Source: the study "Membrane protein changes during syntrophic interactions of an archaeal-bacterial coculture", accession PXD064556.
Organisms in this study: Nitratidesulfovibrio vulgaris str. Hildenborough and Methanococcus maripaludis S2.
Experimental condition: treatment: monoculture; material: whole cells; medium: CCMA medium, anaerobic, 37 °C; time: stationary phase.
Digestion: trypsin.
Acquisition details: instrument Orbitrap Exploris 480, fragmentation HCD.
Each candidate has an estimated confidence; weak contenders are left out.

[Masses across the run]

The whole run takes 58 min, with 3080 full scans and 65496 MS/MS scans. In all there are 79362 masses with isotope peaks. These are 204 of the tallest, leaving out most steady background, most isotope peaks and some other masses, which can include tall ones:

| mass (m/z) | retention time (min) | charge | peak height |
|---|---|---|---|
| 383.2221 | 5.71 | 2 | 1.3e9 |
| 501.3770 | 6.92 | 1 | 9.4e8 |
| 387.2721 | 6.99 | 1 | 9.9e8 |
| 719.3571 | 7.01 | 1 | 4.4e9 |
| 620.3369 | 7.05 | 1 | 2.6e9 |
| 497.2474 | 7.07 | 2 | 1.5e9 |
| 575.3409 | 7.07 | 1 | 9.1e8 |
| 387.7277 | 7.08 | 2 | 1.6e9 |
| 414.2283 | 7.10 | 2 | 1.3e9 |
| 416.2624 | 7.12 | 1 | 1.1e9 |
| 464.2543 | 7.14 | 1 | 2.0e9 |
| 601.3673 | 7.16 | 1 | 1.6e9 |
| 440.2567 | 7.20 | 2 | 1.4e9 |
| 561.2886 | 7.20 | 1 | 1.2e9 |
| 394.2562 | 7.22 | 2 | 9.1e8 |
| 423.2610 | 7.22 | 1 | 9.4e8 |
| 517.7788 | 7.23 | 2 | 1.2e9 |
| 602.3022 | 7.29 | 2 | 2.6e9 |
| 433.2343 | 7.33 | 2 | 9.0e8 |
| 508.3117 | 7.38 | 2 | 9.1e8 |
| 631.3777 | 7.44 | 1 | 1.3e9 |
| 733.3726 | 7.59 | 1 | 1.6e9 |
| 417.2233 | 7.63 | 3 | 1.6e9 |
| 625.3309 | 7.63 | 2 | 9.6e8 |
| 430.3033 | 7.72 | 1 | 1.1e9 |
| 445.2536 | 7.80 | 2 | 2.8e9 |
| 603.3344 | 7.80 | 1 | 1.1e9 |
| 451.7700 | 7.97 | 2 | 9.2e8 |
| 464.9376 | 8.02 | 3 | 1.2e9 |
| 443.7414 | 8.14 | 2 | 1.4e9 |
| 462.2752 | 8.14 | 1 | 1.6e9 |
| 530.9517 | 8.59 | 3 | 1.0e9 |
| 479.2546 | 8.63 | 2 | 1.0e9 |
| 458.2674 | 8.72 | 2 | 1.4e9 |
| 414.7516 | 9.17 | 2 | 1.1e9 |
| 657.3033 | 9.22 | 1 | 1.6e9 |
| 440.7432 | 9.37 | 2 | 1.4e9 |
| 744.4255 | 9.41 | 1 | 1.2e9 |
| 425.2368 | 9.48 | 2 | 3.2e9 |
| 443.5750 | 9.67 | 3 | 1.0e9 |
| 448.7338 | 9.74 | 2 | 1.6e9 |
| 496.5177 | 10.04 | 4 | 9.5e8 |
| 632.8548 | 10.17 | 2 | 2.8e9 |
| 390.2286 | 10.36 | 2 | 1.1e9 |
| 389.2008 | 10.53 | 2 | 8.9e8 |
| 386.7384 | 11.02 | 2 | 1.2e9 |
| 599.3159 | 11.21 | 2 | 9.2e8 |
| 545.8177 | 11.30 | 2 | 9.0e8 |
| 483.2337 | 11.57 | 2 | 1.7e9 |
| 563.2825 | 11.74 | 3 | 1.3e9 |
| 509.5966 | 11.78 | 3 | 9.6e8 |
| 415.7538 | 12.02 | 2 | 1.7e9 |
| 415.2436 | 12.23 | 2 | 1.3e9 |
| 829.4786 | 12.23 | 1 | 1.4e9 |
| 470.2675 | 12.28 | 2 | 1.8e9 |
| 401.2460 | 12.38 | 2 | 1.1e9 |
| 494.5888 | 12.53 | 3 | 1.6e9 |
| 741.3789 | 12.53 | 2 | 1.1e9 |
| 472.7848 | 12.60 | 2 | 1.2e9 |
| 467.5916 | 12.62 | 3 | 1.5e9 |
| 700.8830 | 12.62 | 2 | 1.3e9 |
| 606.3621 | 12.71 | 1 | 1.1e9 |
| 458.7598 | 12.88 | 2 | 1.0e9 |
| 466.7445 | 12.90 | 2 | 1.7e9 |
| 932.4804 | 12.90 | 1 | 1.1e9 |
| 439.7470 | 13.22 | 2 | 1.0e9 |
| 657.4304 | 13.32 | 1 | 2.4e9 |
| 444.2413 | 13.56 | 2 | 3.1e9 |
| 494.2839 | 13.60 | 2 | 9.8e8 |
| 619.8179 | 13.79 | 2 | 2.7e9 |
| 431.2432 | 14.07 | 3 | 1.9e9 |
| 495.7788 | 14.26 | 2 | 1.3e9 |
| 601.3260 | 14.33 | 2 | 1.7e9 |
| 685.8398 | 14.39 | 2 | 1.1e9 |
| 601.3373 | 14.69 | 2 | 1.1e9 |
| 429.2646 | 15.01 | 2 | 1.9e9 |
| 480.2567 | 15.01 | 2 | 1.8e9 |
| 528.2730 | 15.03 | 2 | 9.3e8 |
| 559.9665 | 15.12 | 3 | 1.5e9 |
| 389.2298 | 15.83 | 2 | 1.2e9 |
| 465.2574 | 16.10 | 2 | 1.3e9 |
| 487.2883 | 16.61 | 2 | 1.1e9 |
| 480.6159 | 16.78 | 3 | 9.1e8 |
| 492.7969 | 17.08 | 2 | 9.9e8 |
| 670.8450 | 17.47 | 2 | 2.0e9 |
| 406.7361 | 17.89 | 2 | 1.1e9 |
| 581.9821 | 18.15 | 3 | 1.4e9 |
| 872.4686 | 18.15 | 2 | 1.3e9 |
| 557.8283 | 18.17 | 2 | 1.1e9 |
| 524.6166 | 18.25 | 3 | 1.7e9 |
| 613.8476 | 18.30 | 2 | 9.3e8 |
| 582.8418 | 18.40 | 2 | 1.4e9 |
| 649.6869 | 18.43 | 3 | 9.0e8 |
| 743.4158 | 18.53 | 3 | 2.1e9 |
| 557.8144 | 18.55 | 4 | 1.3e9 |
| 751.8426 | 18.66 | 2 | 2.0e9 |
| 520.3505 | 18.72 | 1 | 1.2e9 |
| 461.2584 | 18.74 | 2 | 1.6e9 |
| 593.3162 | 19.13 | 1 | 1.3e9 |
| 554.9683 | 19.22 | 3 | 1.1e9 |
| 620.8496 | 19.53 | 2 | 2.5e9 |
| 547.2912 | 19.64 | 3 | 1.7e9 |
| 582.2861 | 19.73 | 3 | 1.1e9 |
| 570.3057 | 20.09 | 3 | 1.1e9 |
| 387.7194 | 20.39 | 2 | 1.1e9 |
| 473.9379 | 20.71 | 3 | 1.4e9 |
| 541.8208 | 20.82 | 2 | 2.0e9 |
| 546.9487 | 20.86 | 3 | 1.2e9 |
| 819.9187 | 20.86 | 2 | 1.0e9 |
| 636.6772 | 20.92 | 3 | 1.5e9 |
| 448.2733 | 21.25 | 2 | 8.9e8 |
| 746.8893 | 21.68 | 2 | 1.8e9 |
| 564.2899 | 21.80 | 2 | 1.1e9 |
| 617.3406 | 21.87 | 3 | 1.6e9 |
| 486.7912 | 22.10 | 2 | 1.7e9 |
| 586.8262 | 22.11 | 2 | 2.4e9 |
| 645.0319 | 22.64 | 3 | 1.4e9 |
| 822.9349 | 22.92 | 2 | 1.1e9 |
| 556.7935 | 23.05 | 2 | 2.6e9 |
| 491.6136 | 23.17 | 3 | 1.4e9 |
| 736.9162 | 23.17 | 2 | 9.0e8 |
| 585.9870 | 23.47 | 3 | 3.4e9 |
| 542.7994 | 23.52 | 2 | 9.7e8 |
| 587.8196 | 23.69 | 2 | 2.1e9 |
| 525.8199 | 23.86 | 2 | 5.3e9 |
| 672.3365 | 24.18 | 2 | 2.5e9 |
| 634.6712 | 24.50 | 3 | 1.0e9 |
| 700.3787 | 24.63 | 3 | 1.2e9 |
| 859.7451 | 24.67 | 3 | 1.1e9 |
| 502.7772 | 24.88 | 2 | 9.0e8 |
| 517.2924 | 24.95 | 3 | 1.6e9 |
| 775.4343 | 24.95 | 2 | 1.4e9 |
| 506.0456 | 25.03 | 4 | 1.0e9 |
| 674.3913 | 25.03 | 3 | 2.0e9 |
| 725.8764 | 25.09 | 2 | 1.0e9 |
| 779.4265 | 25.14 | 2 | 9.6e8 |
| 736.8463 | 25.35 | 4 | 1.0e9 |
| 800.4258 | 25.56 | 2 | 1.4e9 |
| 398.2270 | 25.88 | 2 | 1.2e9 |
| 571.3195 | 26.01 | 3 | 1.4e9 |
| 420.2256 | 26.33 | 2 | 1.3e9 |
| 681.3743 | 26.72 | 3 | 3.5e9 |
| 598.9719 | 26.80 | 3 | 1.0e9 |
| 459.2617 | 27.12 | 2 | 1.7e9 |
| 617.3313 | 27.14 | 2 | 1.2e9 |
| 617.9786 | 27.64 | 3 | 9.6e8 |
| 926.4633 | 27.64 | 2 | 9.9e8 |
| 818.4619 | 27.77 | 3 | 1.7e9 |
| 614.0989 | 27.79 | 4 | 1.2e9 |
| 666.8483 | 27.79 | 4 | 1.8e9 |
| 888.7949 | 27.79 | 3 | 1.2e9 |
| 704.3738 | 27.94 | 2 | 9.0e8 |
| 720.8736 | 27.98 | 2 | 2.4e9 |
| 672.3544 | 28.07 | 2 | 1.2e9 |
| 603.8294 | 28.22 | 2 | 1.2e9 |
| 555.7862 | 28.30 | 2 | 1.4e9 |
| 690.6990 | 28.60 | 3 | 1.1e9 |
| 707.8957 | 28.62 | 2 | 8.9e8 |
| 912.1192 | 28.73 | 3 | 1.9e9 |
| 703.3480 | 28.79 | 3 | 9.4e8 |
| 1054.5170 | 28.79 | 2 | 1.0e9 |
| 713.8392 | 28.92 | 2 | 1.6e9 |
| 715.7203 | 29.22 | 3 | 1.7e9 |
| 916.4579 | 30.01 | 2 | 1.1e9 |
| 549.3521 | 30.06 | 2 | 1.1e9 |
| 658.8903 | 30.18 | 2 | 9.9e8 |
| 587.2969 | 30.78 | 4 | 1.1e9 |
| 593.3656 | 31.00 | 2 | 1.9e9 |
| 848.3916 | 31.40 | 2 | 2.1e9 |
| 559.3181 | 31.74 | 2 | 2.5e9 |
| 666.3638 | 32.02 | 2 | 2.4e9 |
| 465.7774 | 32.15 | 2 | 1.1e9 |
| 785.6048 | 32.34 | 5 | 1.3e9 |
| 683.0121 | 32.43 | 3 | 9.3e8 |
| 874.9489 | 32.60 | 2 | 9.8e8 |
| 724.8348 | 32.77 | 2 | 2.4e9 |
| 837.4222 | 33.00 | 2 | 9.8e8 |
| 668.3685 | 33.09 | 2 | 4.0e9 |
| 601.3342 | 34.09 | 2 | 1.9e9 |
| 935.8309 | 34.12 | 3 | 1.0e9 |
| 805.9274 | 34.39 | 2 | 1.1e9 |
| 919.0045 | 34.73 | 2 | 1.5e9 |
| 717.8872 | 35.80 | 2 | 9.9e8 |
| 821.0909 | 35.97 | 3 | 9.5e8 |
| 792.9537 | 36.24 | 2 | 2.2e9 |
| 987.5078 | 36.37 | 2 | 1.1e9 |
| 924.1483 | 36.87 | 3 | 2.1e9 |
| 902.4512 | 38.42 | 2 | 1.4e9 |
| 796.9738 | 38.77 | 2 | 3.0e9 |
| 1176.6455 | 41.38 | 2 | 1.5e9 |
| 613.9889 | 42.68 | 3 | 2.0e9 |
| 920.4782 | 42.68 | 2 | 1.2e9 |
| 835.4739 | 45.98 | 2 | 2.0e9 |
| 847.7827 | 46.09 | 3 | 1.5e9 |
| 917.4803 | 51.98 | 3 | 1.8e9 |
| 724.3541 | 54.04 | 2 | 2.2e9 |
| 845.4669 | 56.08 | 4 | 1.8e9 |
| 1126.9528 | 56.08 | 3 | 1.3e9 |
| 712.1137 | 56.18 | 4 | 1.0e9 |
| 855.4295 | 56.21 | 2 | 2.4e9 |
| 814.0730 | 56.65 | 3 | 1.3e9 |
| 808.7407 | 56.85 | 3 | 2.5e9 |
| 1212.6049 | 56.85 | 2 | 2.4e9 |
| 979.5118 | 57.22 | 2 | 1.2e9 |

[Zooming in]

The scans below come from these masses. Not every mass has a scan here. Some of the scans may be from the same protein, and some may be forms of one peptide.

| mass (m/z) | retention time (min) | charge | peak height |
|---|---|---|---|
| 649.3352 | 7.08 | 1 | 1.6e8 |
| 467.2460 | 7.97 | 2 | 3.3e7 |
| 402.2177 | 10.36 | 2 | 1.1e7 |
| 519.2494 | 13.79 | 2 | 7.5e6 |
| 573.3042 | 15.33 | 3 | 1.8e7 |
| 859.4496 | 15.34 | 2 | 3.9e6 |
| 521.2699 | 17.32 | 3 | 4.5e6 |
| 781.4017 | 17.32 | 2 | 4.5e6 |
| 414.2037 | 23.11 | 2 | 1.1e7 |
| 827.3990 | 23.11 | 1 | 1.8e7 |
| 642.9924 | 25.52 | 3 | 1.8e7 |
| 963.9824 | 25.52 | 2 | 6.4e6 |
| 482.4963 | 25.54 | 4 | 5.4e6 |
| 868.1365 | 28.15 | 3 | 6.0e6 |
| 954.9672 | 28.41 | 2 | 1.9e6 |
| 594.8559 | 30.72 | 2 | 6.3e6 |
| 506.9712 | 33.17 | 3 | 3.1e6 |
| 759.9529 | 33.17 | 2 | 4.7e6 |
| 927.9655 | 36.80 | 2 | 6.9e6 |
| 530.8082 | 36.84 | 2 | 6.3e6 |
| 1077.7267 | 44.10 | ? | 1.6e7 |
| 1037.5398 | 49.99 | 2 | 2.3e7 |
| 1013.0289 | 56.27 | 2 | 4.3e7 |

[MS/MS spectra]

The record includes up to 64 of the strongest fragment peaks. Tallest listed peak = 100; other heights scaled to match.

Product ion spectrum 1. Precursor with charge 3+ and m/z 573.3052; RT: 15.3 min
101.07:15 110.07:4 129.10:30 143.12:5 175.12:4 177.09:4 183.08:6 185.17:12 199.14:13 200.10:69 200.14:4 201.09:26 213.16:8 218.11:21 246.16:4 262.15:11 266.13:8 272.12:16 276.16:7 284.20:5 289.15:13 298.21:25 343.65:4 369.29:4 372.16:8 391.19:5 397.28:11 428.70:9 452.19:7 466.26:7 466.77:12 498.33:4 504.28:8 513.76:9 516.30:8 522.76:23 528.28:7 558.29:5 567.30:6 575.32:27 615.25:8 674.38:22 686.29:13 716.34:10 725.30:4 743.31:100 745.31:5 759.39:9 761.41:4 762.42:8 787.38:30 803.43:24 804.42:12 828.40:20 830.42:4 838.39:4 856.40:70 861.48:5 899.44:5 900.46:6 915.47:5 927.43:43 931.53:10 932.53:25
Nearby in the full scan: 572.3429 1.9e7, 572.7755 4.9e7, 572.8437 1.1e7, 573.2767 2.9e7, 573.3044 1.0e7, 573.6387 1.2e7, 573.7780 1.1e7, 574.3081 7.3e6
Peptide call: RIEEMGAKEVAIESR (99%)
Source protein: Elp3/MiaA/NifB-like radical SAM core domain-containing protein (MMP1014, Q6LYH7)
Peak identities:
  175.12 y1+
  262.15 y2+
  284.20 internal VAI
  391.19 y3+
  466.26 y8++
  504.28 y4+
  513.76 b9-H2O++
  522.76 b9++
  528.28 b4+
  558.29 y5-NH3+
  567.30 precursor-H2O+++
  575.32 y5+
  674.38 y6+
  716.34 b6+
  759.39 a7+
  787.38 b7+
  803.43 y7+
  915.47 b8+
  931.53 y8+

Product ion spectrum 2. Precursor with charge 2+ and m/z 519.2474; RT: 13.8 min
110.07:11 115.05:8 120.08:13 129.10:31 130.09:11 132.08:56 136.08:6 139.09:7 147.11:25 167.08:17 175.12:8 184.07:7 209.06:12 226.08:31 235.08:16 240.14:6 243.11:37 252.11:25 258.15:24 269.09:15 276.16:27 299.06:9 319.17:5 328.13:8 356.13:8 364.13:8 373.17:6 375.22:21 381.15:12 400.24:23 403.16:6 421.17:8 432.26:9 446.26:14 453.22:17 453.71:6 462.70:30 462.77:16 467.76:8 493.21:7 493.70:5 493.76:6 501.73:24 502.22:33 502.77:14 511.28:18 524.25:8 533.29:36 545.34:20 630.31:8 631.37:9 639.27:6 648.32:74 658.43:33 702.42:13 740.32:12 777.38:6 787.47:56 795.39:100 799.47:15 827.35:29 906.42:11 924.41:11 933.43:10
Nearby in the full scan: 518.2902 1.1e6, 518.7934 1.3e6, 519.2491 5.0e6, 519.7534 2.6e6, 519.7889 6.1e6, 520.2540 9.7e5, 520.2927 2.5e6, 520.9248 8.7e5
Peptide call: NQFDSAVEK (90%)
Source protein: Elp3/MiaA/NifB-like radical SAM core domain-containing protein (MMP1014, Q6LYH7)
Peak identities:
  120.08 imm(F)
  129.10 y1-H2O+
  130.09 y1-NH3+
  147.11 y1+
  226.08 b2-NH3+
  243.11 b2+
  258.15 y2-H2O+
  276.16 y2+
  373.17 internal DSAV
  375.22 y3+
  421.17 internal FDSA
  446.26 y4+
  453.22 y8-H2O++
  453.71 y8-NH3++
  533.29 y5+
  630.31 y6-H2O+
  648.32 y6+
  777.38 y7-H2O+
  795.39 y7+
  906.42 y8-NH3+
Probably mixed in: NHEILIGSR, 2+, precursor 519.79. Ions: y1+ 175.12, b2+ 252.11, y3+ 319.17, b3+ 381.15, y4+ 432.26, y5+ 545.34, y6+ 658.43, y7+ 787.47

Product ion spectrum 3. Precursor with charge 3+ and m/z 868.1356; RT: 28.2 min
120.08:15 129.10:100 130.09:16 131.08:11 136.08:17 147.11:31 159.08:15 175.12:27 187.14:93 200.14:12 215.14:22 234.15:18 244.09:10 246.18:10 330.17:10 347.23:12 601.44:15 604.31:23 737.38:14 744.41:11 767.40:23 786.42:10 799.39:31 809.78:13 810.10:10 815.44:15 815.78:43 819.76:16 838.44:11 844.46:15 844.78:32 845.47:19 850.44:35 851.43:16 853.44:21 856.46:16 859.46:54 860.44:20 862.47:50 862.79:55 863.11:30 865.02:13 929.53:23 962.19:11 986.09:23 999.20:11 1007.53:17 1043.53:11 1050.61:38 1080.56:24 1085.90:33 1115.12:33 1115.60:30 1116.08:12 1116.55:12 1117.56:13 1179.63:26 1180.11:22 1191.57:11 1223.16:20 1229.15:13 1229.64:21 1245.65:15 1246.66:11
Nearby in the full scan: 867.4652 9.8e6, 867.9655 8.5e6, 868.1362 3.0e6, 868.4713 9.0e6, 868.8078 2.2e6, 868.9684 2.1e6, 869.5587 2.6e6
Peptide call: unidentified

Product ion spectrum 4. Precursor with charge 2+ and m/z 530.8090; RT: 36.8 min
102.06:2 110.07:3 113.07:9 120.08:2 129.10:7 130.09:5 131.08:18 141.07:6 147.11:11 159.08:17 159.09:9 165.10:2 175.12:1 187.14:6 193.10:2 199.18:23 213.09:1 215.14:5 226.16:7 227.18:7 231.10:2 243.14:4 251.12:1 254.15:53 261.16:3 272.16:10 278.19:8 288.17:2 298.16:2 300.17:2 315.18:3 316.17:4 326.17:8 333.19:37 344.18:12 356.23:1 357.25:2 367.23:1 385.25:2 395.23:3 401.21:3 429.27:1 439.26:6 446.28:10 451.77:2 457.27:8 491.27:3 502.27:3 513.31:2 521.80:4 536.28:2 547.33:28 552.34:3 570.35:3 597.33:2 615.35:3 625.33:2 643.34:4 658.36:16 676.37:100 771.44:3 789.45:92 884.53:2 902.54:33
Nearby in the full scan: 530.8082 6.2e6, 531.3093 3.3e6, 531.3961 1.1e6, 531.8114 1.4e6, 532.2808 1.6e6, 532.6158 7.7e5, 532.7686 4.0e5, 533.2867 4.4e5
Peptide call: GTLIETLWK (99%)
Source protein: Elp3/MiaA/NifB-like radical SAM core domain-containing protein (MMP1014, Q6LYH7)
Peak identities:
  102.06 imm(E)
  129.10 y1-H2O+
  130.09 y1-NH3+
  131.08 a2+
  141.07 b2-H2O+
  147.11 y1+
  159.08 b2+
  159.09 imm(W)
  187.14 internal TL-CO
  199.18 internal LI-CO
  213.09 internal ET-H2O
  215.14 internal TL
  227.18 internal LI
  231.10 internal ET
  243.14 internal IE
  254.15 b3-H2O+
  272.16 b3+
  300.17 internal LW
  315.18 y2-H2O+
  316.17 y2-NH3+
  326.17 internal IET-H2O
  333.19 y2+
  344.18 internal IET
  357.25 a4+
  367.23 b4-H2O+
  385.25 b4+
  395.23 y6++
  446.28 y3+
  451.77 y7++
  457.27 internal TLIE
  521.80 precursor-H2O++
  547.33 y4+
  597.33 b6-H2O+
  658.36 y5-H2O+
  676.37 y5+
  771.44 y6-H2O+
  789.45 y6+
  884.53 y7-H2O+
  902.54 y7+

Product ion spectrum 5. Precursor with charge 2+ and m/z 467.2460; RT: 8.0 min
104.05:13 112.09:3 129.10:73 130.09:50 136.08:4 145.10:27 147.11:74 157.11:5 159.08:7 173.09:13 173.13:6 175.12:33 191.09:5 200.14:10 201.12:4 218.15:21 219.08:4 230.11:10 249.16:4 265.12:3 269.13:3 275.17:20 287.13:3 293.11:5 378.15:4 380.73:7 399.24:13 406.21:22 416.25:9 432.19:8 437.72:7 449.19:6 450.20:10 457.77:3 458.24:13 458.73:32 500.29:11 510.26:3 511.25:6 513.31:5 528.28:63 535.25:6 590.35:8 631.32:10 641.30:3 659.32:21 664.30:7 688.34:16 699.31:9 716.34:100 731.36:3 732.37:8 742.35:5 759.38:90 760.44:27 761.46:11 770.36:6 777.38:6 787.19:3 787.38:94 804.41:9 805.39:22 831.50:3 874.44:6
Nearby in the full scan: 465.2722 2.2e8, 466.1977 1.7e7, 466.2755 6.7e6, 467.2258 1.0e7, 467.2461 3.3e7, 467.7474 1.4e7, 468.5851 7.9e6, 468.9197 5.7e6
Against scan 1, the neutral mass is about 784.42 Da lighter. Shared peaks include scan 1's b4+, b6+ and b7+. Shifted by that mass: that scan's y8+ to 147.11 (y1+ here).
Peptide call: RIEEMGAK (99%)
Source protein: Elp3/MiaA/NifB-like radical SAM core domain-containing protein (MMP1014, Q6LYH7)
Peak identities:
  104.05 imm(M)
  112.09 imm(R-NH3)
  129.10 y1-H2O+
  130.09 y1-NH3+
  147.11 y1+
  200.14 y2-H2O+
  201.12 y2-NH3+
  218.15 y2+
  275.17 y3+
  399.24 b3+
  406.21 y4+
  458.24 precursor-H2O++
  458.73 precursor-NH3++
  500.29 a4+
  510.26 b4-H2O+
  511.25 b4-NH3+
  528.28 b4+
  535.25 y5+
  631.32 a5+
  659.32 b5+
  664.30 y6+
  688.34 a6+
  699.31 b6-NH3+
  716.34 b6+
  759.38 a7+
  770.36 b7-NH3+
  777.38 y7+
  787.38 b7+

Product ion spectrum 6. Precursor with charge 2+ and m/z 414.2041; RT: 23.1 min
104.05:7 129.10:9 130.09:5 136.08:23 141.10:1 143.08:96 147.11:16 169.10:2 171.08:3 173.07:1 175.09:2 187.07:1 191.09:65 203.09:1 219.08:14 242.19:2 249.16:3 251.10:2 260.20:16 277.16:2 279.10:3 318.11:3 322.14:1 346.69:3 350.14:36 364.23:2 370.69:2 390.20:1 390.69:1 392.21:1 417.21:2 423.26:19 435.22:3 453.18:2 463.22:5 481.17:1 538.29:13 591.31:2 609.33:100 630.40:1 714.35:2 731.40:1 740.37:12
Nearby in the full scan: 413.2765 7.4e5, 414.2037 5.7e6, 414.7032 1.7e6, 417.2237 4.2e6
Peptide call: SMADYLK (99%)
Source protein: Elp3/MiaA/NifB-like radical SAM core domain-containing protein (MMP1014, Q6LYH7)
Peak identities:
  104.05 imm(M)
  129.10 y1-H2O+
  130.09 y1-NH3+
  136.08 imm(Y)
  147.11 y1+
  175.09 internal MA-CO
  187.07 internal AD
  191.09 a2+
  203.09 internal MA
  219.08 b2+
  242.19 y2-H2O+
  249.16 internal YL-CO
  251.10 internal DY-CO
  260.20 y2+
  277.16 internal YL
  279.10 internal DY
  318.11 internal MAD
  350.14 internal ADY
  370.69 y6++
  423.26 y3+
  463.22 internal ADYL
  481.17 internal MADY
  538.29 y4+
  591.31 y5-H2O+
  609.33 y5+
  740.37 y6+

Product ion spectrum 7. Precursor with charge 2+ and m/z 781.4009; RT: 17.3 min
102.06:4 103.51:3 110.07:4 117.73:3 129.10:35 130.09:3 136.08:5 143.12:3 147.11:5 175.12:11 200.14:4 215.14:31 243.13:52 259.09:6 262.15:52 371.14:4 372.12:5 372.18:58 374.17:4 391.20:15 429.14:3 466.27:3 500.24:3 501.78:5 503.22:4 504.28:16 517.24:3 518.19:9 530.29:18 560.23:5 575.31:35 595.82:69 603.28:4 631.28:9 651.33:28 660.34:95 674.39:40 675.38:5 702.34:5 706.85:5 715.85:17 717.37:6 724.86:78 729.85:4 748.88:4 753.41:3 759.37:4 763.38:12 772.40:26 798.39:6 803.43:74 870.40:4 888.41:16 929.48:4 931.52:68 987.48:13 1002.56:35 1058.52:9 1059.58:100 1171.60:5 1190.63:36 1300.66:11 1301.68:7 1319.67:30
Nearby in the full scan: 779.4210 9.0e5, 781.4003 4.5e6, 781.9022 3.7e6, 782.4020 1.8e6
Compared with scan 1, the neutral mass is about 156.11 Da lighter. Recurring here: scan 1's y2+, y3+, y4+, y5+, y6+, y7+, y8+ and y8++. Shifted by that mass: that scan's b4+ to 372.18 (b3+ here), b7+ to 631.28 (b6+ here), b8+ to 759.37 (b7+ here).
Peptide call: IEEMGAKEVAIESR (99%)
Source protein: Elp3/MiaA/NifB-like radical SAM core domain-containing protein (MMP1014, Q6LYH7)
Peak identities:
  102.06 imm(E)
  175.12 y1+
  200.14 internal AK
  215.14 a2+
  243.13 b2+
  259.09 internal EE
  262.15 y2+
  372.18 b3+
  374.17 y3-NH3+
  391.20 y3+
  466.27 y8++
  501.78 y9++
  503.22 b4+
  504.28 y4+
  530.29 y10++
  575.31 y5+
  595.82 y11++
  603.28 a6+
  631.28 b6+
  651.33 y12-H2O++
  660.34 y12++
  674.39 y6+
  715.85 y13-H2O++
  724.86 y13++
  759.37 b7+
  772.40 precursor-H2O++
  803.43 y7+
  870.40 b8-H2O+
  888.41 b8+
  931.52 y8+
  987.48 b9+
  1002.56 y9+
  1058.52 b10+
  1059.58 y10+
  1171.60 b11+
  1190.63 y11+
  1300.66 b12+
  1319.67 y12+

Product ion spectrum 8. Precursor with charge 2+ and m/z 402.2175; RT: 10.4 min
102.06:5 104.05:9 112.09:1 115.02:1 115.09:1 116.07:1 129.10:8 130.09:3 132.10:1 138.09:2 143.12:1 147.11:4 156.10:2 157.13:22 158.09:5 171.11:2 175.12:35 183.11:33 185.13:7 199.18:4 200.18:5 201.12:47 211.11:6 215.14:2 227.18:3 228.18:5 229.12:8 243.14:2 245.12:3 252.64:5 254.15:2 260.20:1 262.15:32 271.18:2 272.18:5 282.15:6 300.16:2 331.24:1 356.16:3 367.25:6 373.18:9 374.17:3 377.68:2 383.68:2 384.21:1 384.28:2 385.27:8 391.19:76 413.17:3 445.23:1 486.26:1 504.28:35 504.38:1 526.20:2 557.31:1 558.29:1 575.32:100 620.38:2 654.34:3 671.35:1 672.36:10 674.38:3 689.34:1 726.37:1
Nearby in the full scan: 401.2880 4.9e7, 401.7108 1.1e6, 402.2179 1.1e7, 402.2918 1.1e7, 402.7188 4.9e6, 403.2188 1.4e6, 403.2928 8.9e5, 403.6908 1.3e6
Compared with scan 7, the neutral mass is about 758.37 Da lighter. Shared peaks include scan 7's y1+, y2+, y3+, y4+, y5+ and y6+. Shifted by that mass: that scan's b9+ to 229.12 (b2+ here), b10+ to 300.16 (b3+ here).
Peptide call: EVAIESR (75%) or EVALESR (25%)
I/L variants: identical fragment masses.
Source protein: Elp3/MiaA/NifB-like radical SAM core domain-containing protein (MMP1014, Q6LYH7)
Peak identities for the leading candidate:
  102.06 a1+
  112.09 imm(R-NH3)
  143.12 internal VA-CO
  157.13 internal AI-CO
  158.09 y1-NH3+
  171.11 internal VA
  175.12 y1+
  185.13 internal AI
  201.12 a2+
  211.11 b2-H2O+
  215.14 internal IE-CO
  229.12 b2+
  243.14 internal IE
  245.12 y2-NH3+
  252.64 y4++
  262.15 y2+
  282.15 b3-H2O+
  300.16 b3+
  373.18 y3-H2O+
  374.17 y3-NH3+
  391.19 y3+
  486.26 y4-H2O+
  504.28 y4+
  557.31 y5-H2O+
  558.29 y5-NH3+
  575.32 y5+
  674.38 y6+

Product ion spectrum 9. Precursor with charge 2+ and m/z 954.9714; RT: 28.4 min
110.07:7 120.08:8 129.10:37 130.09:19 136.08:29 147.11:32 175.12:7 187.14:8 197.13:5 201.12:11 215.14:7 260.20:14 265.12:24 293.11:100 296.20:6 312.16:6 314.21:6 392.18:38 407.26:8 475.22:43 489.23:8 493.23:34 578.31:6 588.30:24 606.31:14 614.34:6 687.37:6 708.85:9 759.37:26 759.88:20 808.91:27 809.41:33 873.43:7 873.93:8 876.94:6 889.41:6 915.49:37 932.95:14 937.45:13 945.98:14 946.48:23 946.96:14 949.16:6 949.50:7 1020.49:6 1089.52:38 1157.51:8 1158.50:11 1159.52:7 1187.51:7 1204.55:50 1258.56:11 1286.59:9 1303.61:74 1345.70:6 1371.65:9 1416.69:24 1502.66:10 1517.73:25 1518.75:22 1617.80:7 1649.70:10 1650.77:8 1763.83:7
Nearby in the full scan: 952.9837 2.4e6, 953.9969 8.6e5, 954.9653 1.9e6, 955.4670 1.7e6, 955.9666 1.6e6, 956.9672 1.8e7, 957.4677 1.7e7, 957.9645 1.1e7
Peptide call: unknown

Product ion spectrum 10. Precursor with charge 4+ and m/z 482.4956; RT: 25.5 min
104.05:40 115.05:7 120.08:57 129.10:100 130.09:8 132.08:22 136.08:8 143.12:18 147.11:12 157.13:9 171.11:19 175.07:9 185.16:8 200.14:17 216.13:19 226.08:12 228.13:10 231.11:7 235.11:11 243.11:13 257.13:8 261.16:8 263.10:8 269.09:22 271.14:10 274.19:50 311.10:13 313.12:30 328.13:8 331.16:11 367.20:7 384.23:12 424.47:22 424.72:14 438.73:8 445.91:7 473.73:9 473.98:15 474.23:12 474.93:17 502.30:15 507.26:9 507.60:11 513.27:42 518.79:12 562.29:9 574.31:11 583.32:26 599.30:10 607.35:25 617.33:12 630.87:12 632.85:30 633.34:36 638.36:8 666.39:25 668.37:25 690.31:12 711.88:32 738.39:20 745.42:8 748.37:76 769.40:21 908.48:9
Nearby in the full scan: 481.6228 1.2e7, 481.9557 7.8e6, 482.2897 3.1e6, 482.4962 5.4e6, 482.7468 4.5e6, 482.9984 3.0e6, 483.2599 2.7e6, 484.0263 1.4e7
Peptide call: NQFDSAVEKYKDQLNK (99%)
Source protein: Elp3/MiaA/NifB-like radical SAM core domain-containing protein (MMP1014, Q6LYH7)
Peak identities:
  120.08 imm(F)
  129.10 y1-H2O+
  130.09 y1-NH3+
  136.08 imm(Y)
  147.11 y1+
  226.08 b2-NH3+
  243.11 b2+
  261.16 y2+
  445.91 y11+++
  474.93 y12+++
  502.30 y4+
  513.27 y13+++
  518.79 y8++
  562.29 y14+++
  574.31 y9-H2O++
  583.32 y9++
  617.33 y5+
  632.85 y10++
  668.37 y11++
  711.88 y12++
  745.42 y6+
  769.40 y13++
  908.48 y7+

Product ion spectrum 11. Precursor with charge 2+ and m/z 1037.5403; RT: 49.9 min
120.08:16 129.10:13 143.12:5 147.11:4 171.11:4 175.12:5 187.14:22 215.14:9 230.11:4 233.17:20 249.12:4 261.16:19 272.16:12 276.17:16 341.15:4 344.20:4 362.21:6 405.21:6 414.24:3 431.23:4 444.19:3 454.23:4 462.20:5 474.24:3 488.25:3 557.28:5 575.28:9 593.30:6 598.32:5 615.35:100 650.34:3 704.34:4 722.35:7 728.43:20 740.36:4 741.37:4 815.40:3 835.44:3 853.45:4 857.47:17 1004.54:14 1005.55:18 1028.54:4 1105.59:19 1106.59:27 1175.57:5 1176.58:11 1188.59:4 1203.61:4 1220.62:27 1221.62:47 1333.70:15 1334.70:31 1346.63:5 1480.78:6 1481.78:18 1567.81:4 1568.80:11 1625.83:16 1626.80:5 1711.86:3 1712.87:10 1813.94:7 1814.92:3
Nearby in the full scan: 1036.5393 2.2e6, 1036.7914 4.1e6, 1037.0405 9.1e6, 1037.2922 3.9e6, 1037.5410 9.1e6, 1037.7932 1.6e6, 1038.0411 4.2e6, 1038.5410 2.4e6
Peptide call: LFTSGSFLDTFEIPLETR isolated at M+1 (50%) or LFTSGSFLDTFEIPIETR isolated at M+1 (50%)
I/L variants: identical fragment masses.
Source protein: Elp3/MiaA/NifB-like radical SAM core domain-containing protein (MMP1014, Q6LYH7)
Peak identities for the leading candidate:
  120.08 imm(F)
  175.12 y1+
  233.17 a2+
  249.12 internal FT
  261.16 b2+
  276.17 y2+
  344.20 b3-H2O+
  362.21 b3+
  405.21 y3+
  431.23 b4-H2O+
  488.25 b5-H2O+
  575.28 b6-H2O+
  593.30 b6+
  598.32 y5-NH3+
  615.35 y5+
  722.35 b7-H2O+
  728.43 y6+
  740.36 b7+
  741.37 b7+ iso1
  835.44 b8-H2O+
  853.45 b8+
  857.47 y7+
  1004.54 y8+
  1005.55 y8+ iso1
  1105.59 y9+
  1106.59 y9+ iso1
  1220.62 y10+
  1221.62 y10+ iso1
  1333.70 y11+
  1334.70 y11+ iso1
  1480.78 y12+
  1481.78 y12+ iso1
  1567.81 y13+
  1568.80 y13+ iso1
  1711.86 y15+
  1712.87 y15+ iso1

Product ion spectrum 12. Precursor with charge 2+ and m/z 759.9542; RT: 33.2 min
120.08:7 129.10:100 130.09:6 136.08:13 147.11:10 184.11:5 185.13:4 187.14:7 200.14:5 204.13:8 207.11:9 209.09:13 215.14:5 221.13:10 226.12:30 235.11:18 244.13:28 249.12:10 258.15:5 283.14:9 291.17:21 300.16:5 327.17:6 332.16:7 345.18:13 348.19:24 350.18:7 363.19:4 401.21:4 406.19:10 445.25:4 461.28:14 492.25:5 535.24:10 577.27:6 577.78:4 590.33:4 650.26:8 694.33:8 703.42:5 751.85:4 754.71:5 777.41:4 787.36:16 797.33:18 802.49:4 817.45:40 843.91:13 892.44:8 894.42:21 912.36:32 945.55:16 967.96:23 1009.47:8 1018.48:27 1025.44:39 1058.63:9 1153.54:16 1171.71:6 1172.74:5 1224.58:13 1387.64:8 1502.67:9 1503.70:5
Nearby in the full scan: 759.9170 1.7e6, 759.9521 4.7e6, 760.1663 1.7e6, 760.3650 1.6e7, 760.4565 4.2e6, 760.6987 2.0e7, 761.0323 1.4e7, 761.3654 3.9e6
Peptide call: AYILIKPPFISEK (99%)
Source protein: Elp3/MiaA/NifB-like radical SAM core domain-containing protein (MMP1014, Q6LYH7)
Peak identities:
  120.08 imm(F)
  129.10 y1-H2O+
  130.09 y1-NH3+
  136.08 imm(Y)
  147.11 y1+
  207.11 a2+
  235.11 b2+
  258.15 y2-H2O+
  345.18 y3-H2O+
  348.19 b3+
  461.28 b4+
  817.45 y7+
  945.55 y8+
  1058.63 y9+
  1171.71 y10+
Probably mixed in: DKTFTIADYAKLDFDEDSGK, 3+, precursor 760.37. Ions: y2+ 204.13, b2+ 244.13, y3+ 291.17, y4+ 406.19, y5+ 535.24, y7+ 797.33, b8+ 892.44, y8+ 912.36, y9+ 1025.44, y10+ 1153.54, y11+ 1224.58, y12+ 1387.64, y13+ 1502.67

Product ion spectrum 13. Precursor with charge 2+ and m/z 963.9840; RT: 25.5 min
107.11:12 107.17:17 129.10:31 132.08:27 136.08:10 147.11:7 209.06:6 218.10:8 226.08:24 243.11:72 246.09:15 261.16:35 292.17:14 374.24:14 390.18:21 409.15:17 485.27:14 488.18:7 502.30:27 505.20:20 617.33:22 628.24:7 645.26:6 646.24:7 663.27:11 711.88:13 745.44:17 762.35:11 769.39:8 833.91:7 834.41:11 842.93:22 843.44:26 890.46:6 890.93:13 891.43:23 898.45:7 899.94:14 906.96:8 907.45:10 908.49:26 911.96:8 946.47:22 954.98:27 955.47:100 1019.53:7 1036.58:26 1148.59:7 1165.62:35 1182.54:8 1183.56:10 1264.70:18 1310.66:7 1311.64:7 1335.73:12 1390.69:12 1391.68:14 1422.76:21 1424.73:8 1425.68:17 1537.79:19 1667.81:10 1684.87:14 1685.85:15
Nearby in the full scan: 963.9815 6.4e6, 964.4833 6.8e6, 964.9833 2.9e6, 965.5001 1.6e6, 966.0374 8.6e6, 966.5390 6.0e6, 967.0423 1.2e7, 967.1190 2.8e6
Same neutral mass as scan 10, in a different charge state and at about the same time. The peaks in common include that scan's b2+, y1+, y2+, y4+, y5+, y7+, y12++ and y13++.
Peptide call: NQFDSAVEKYKDQLNK (99%)
Source protein: Elp3/MiaA/NifB-like radical SAM core domain-containing protein (MMP1014, Q6LYH7)
Peak identities:
  129.10 y1-H2O+
  136.08 imm(Y)
  147.11 y1+
  226.08 b2-NH3+
  243.11 b2+
  261.16 y2+
  292.17 internal KY
  374.24 y3+
  390.18 b3+
  485.27 y4-NH3+
  488.18 b4-NH3+
  502.30 y4+
  505.20 b4+
  617.33 y5+
  645.26 b6-H2O+
  646.24 b6-NH3+
  663.27 b6+
  711.88 y12++
  762.35 b7+
  769.39 y13++
  833.91 b14++
  834.41 y14-NH3++
  842.93 y14++
  843.44 y14++ iso1
  890.46 y7-H2O+
  890.93 b15++
  891.43 b15++ iso1
  898.45 y15-NH3++
  906.96 y15++
  907.45 y15++ iso1
  908.49 y7+
  954.98 precursor-H2O++
  955.47 precursor-NH3++
  1036.58 y8+
  1148.59 y9-NH3+
  1165.62 y9+
  1182.54 b10+
  1264.70 y10+
  1310.66 b11+
  1335.73 y11+
  1422.76 y12+
  1425.68 b12+
  1537.79 y13+
  1684.87 y14+

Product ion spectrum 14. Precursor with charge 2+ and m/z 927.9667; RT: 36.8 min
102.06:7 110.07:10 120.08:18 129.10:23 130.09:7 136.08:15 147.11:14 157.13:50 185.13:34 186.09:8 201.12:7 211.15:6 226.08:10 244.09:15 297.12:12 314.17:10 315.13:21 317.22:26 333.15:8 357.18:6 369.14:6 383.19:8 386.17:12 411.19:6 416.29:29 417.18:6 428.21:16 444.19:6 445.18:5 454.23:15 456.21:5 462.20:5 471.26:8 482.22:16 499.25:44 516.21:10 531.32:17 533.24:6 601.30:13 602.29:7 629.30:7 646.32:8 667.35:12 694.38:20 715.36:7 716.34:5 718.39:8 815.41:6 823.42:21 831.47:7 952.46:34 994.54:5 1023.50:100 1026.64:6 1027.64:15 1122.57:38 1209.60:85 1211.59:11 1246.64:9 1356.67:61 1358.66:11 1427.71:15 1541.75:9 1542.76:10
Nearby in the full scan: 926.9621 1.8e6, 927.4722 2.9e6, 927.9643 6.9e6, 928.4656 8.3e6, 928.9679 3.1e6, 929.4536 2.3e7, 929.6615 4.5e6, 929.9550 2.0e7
Peptide call: AIENAFSVAEEYDVGIK (99%)
Source protein: Elp3/MiaA/NifB-like radical SAM core domain-containing protein (MMP1014, Q6LYH7)
Peak identities:
  102.06 imm(E)
  120.08 imm(F)
  129.10 y1-H2O+
  130.09 y1-NH3+
  136.08 imm(Y)
  147.11 y1+
  157.13 a2+
  185.13 b2+
  186.09 internal NA
  226.08 internal EN-H2O
  244.09 internal EN
  297.12 internal ENA-H2O
  314.17 b3+
  315.13 internal ENA
  317.22 y3+
  333.15 internal NAF
  357.18 internal IEN
  411.19 b4-NH3+
  416.29 y4+
  428.21 b4+
  462.20 internal ENAF
  482.22 b5-NH3+
  499.25 b5+
  531.32 y5+
  646.32 b6+
  694.38 y6+
  823.42 y7+
  952.46 y8+
  1023.50 y9+
  1122.57 y10+
  1209.60 y11+
  1356.67 y12+
  1427.71 y13+
  1541.75 y14+
  1542.76 y14+ iso1

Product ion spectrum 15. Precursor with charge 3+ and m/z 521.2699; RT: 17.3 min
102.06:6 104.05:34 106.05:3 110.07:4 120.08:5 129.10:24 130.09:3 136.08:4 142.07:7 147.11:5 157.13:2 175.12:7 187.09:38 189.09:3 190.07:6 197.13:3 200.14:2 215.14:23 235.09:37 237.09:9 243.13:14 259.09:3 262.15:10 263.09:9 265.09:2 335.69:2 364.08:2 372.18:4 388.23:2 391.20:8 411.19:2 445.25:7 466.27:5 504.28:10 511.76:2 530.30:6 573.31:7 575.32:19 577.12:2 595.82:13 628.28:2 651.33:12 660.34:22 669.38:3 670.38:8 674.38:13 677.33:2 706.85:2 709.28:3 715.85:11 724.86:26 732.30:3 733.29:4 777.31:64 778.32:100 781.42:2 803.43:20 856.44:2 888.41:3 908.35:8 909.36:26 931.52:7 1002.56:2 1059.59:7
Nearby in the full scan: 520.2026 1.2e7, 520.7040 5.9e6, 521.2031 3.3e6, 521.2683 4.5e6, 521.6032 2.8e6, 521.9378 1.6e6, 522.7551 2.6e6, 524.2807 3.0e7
The same neutral mass as scan 7, at another charge and at about the same time. Recurring here: scan 7's y8+, y8++, y9+, y10+, y10++, y11++, y12++ and y13++.
Peptide call: IEEMGAKEVAIESR (99%)
Source protein: Elp3/MiaA/NifB-like radical SAM core domain-containing protein (MMP1014, Q6LYH7)
Peak identities:
  102.06 imm(E)
  104.05 imm(M)
  175.12 y1+
  215.14 a2+
  243.13 b2+
  262.15 y2+
  372.18 b3+
  391.20 y3+
  466.27 y8++
  504.28 y4+
  530.30 y10++
  575.32 y5+
  595.82 y11++
  651.33 y12-H2O++
  660.34 y12++
  674.38 y6+
  715.85 y13-H2O++
  724.86 y13++
  803.43 y7+
  888.41 b8+
  931.52 y8+
  1002.56 y9+
  1059.59 y10+

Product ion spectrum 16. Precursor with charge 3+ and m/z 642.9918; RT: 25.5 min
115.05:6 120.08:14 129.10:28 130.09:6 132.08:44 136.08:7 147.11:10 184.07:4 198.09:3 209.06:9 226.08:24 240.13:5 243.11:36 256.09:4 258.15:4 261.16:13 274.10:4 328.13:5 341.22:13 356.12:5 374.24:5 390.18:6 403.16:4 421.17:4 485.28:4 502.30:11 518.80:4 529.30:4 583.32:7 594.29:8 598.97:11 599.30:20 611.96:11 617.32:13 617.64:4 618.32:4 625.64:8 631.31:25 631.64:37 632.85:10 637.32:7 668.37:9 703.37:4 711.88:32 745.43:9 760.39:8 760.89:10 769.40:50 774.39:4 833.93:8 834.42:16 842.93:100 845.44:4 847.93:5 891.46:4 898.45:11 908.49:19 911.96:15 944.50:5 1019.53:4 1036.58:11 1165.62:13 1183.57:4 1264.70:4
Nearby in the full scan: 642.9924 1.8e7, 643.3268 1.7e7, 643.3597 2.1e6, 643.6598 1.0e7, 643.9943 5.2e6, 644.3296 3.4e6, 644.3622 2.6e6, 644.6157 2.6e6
The same neutral mass as scan 13, at another charge and at about the same time. Recurring here: scan 13's y5+, y7+, y8+, y9+, y10+, y12++, y13++ and y14++.
Peptide call: NQFDSAVEKYKDQLNK (99%)
Source protein: Elp3/MiaA/NifB-like radical SAM core domain-containing protein (MMP1014, Q6LYH7)
Peak identities:
  120.08 imm(F)
  129.10 y1-H2O+
  130.09 y1-NH3+
  136.08 imm(Y)
  147.11 y1+
  226.08 b2-NH3+
  240.13 internal EK-H2O
  243.11 b2+
  256.09 internal DSA-H2O
  258.15 internal EK
  261.16 y2+
  274.10 internal DSA
  374.24 y3+
  390.18 b3+
  421.17 internal FDSA
  485.28 y4-NH3+
  502.30 y4+
  518.80 y8++
  583.32 y9++
  617.32 y5+
  632.85 y10++
  637.32 precursor-NH3+++
  668.37 y11++
  703.37 y12-NH3++
  711.88 y12++
  745.43 y6+
  760.39 y13-H2O++
  760.89 y13-NH3++
  769.40 y13++
  833.93 y14-H2O++
  834.42 y14-NH3++
  842.93 y14++
  891.46 y7-NH3+
  898.45 y15-NH3++
  908.49 y7+
  1036.58 y8+
  1165.62 y9+
  1264.70 y10+

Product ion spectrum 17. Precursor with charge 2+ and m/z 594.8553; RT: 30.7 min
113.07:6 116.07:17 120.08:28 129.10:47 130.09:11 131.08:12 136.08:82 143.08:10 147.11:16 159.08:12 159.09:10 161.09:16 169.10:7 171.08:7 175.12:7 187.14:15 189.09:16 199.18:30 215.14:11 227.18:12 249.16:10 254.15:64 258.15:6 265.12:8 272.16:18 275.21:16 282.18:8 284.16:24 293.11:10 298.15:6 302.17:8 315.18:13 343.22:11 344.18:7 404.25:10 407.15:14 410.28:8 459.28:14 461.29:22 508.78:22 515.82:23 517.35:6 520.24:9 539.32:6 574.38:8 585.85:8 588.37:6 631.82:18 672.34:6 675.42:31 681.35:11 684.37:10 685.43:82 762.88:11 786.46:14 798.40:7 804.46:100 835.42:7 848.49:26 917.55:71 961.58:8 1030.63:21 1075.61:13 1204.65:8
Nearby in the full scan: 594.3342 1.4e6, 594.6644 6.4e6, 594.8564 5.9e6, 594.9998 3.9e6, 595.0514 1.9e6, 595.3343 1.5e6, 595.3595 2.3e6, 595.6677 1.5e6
Against scan 4, the neutral mass is about 128.09 Da heavier. Recurring here: that scan's b2+, b3+ and y1+. Shifted by that mass: that scan's y2+ to 461.29 (y3+ here), y3+ to 574.38 (y4+ here), y4+ to 675.42 (y5+ here), y5+ to 804.46 (y6+ here), y6+ to 917.55 (y7+ here).
Peptide call: GTLIETLWKK (99%)
Source protein: Elp3/MiaA/NifB-like radical SAM core domain-containing protein (MMP1014, Q6LYH7)
Peak identities:
  129.10 y1-H2O+
  130.09 y1-NH3+
  131.08 a2+
  147.11 y1+
  159.08 b2+
  159.09 imm(W)
  254.15 b3-H2O+
  272.16 b3+
  275.21 y2+
  344.18 internal IET
  459.28 y7++
  461.29 y3+
  515.82 y8++
  574.38 y4+
  585.85 precursor-H2O++
  675.42 y5+
  786.46 y6-H2O+
  804.46 y6+
  917.55 y7+
  1030.63 y8+
Probably mixed in: STLIYENLYPALKEK, 3+, precursor 594.66. Ions: b2+ 189.09, b3+ 302.17, y3+ 404.25, y5+ 588.37, y6+ 685.43, y7+ 848.49, y8+ 961.58, y10+ 1204.65

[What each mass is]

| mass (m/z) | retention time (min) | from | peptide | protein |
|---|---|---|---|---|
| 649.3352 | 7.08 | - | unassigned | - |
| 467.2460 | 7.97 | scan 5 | RIEEMGAK | Elp3/MiaA/NifB-like radical SAM core domain-containing protein (Q6LYH7) |
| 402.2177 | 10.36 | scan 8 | EVAIESR (I or L uncertain) | Elp3/MiaA/NifB-like radical SAM core domain-containing protein (Q6LYH7) |
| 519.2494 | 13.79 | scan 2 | NQFDSAVEK | Elp3/MiaA/NifB-like radical SAM core domain-containing protein (Q6LYH7) |
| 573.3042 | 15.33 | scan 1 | RIEEMGAKEVAIESR | Elp3/MiaA/NifB-like radical SAM core domain-containing protein (Q6LYH7) |
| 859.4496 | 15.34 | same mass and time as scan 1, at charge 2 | RIEEMGAKEVAIESR | Elp3/MiaA/NifB-like radical SAM core domain-containing protein (Q6LYH7) |
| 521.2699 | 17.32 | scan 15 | IEEMGAKEVAIESR | Elp3/MiaA/NifB-like radical SAM core domain-containing protein (Q6LYH7) |
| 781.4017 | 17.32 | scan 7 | IEEMGAKEVAIESR | Elp3/MiaA/NifB-like radical SAM core domain-containing protein (Q6LYH7) |
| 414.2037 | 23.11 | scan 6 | SMADYLK | Elp3/MiaA/NifB-like radical SAM core domain-containing protein (Q6LYH7) |
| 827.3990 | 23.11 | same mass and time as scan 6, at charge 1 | SMADYLK | Elp3/MiaA/NifB-like radical SAM core domain-containing protein (Q6LYH7) |
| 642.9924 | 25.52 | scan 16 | NQFDSAVEKYKDQLNK | Elp3/MiaA/NifB-like radical SAM core domain-containing protein (Q6LYH7) |
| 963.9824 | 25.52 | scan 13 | NQFDSAVEKYKDQLNK | Elp3/MiaA/NifB-like radical SAM core domain-containing protein (Q6LYH7) |
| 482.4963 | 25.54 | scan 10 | NQFDSAVEKYKDQLNK | Elp3/MiaA/NifB-like radical SAM core domain-containing protein (Q6LYH7) |
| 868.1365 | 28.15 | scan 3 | unassigned | - |
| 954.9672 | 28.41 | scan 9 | unassigned | - |
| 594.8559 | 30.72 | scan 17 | GTLIETLWKK | Elp3/MiaA/NifB-like radical SAM core domain-containing protein (Q6LYH7) |
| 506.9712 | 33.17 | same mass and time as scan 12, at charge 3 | AYILIKPPFISEK | Elp3/MiaA/NifB-like radical SAM core domain-containing protein (Q6LYH7) |
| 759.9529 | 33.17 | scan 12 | AYILIKPPFISEK | Elp3/MiaA/NifB-like radical SAM core domain-containing protein (Q6LYH7) |
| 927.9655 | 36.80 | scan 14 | AIENAFSVAEEYDVGIK | Elp3/MiaA/NifB-like radical SAM core domain-containing protein (Q6LYH7) |
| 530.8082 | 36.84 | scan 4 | GTLIETLWK | Elp3/MiaA/NifB-like radical SAM core domain-containing protein (Q6LYH7) |
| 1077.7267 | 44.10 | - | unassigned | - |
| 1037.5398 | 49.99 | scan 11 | LFTSGSFLDTFEIPLETR isolated at M+1 (I or L uncertain) | Elp3/MiaA/NifB-like radical SAM core domain-containing protein (Q6LYH7) |
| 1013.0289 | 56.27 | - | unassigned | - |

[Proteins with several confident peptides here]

- Scans 1, 2, 4, 5, 6, 7, 8, 10, 11, 12, 13, 14, 15, 16 and 17: 12 peptides of Elp3/MiaA/NifB-like radical SAM core domain-containing protein (MMP1014, Q6LYH7). These scans cover residues 2-8, 84-99, 105-122, 128-142, 188-217 and 248-257 of its 355 residues.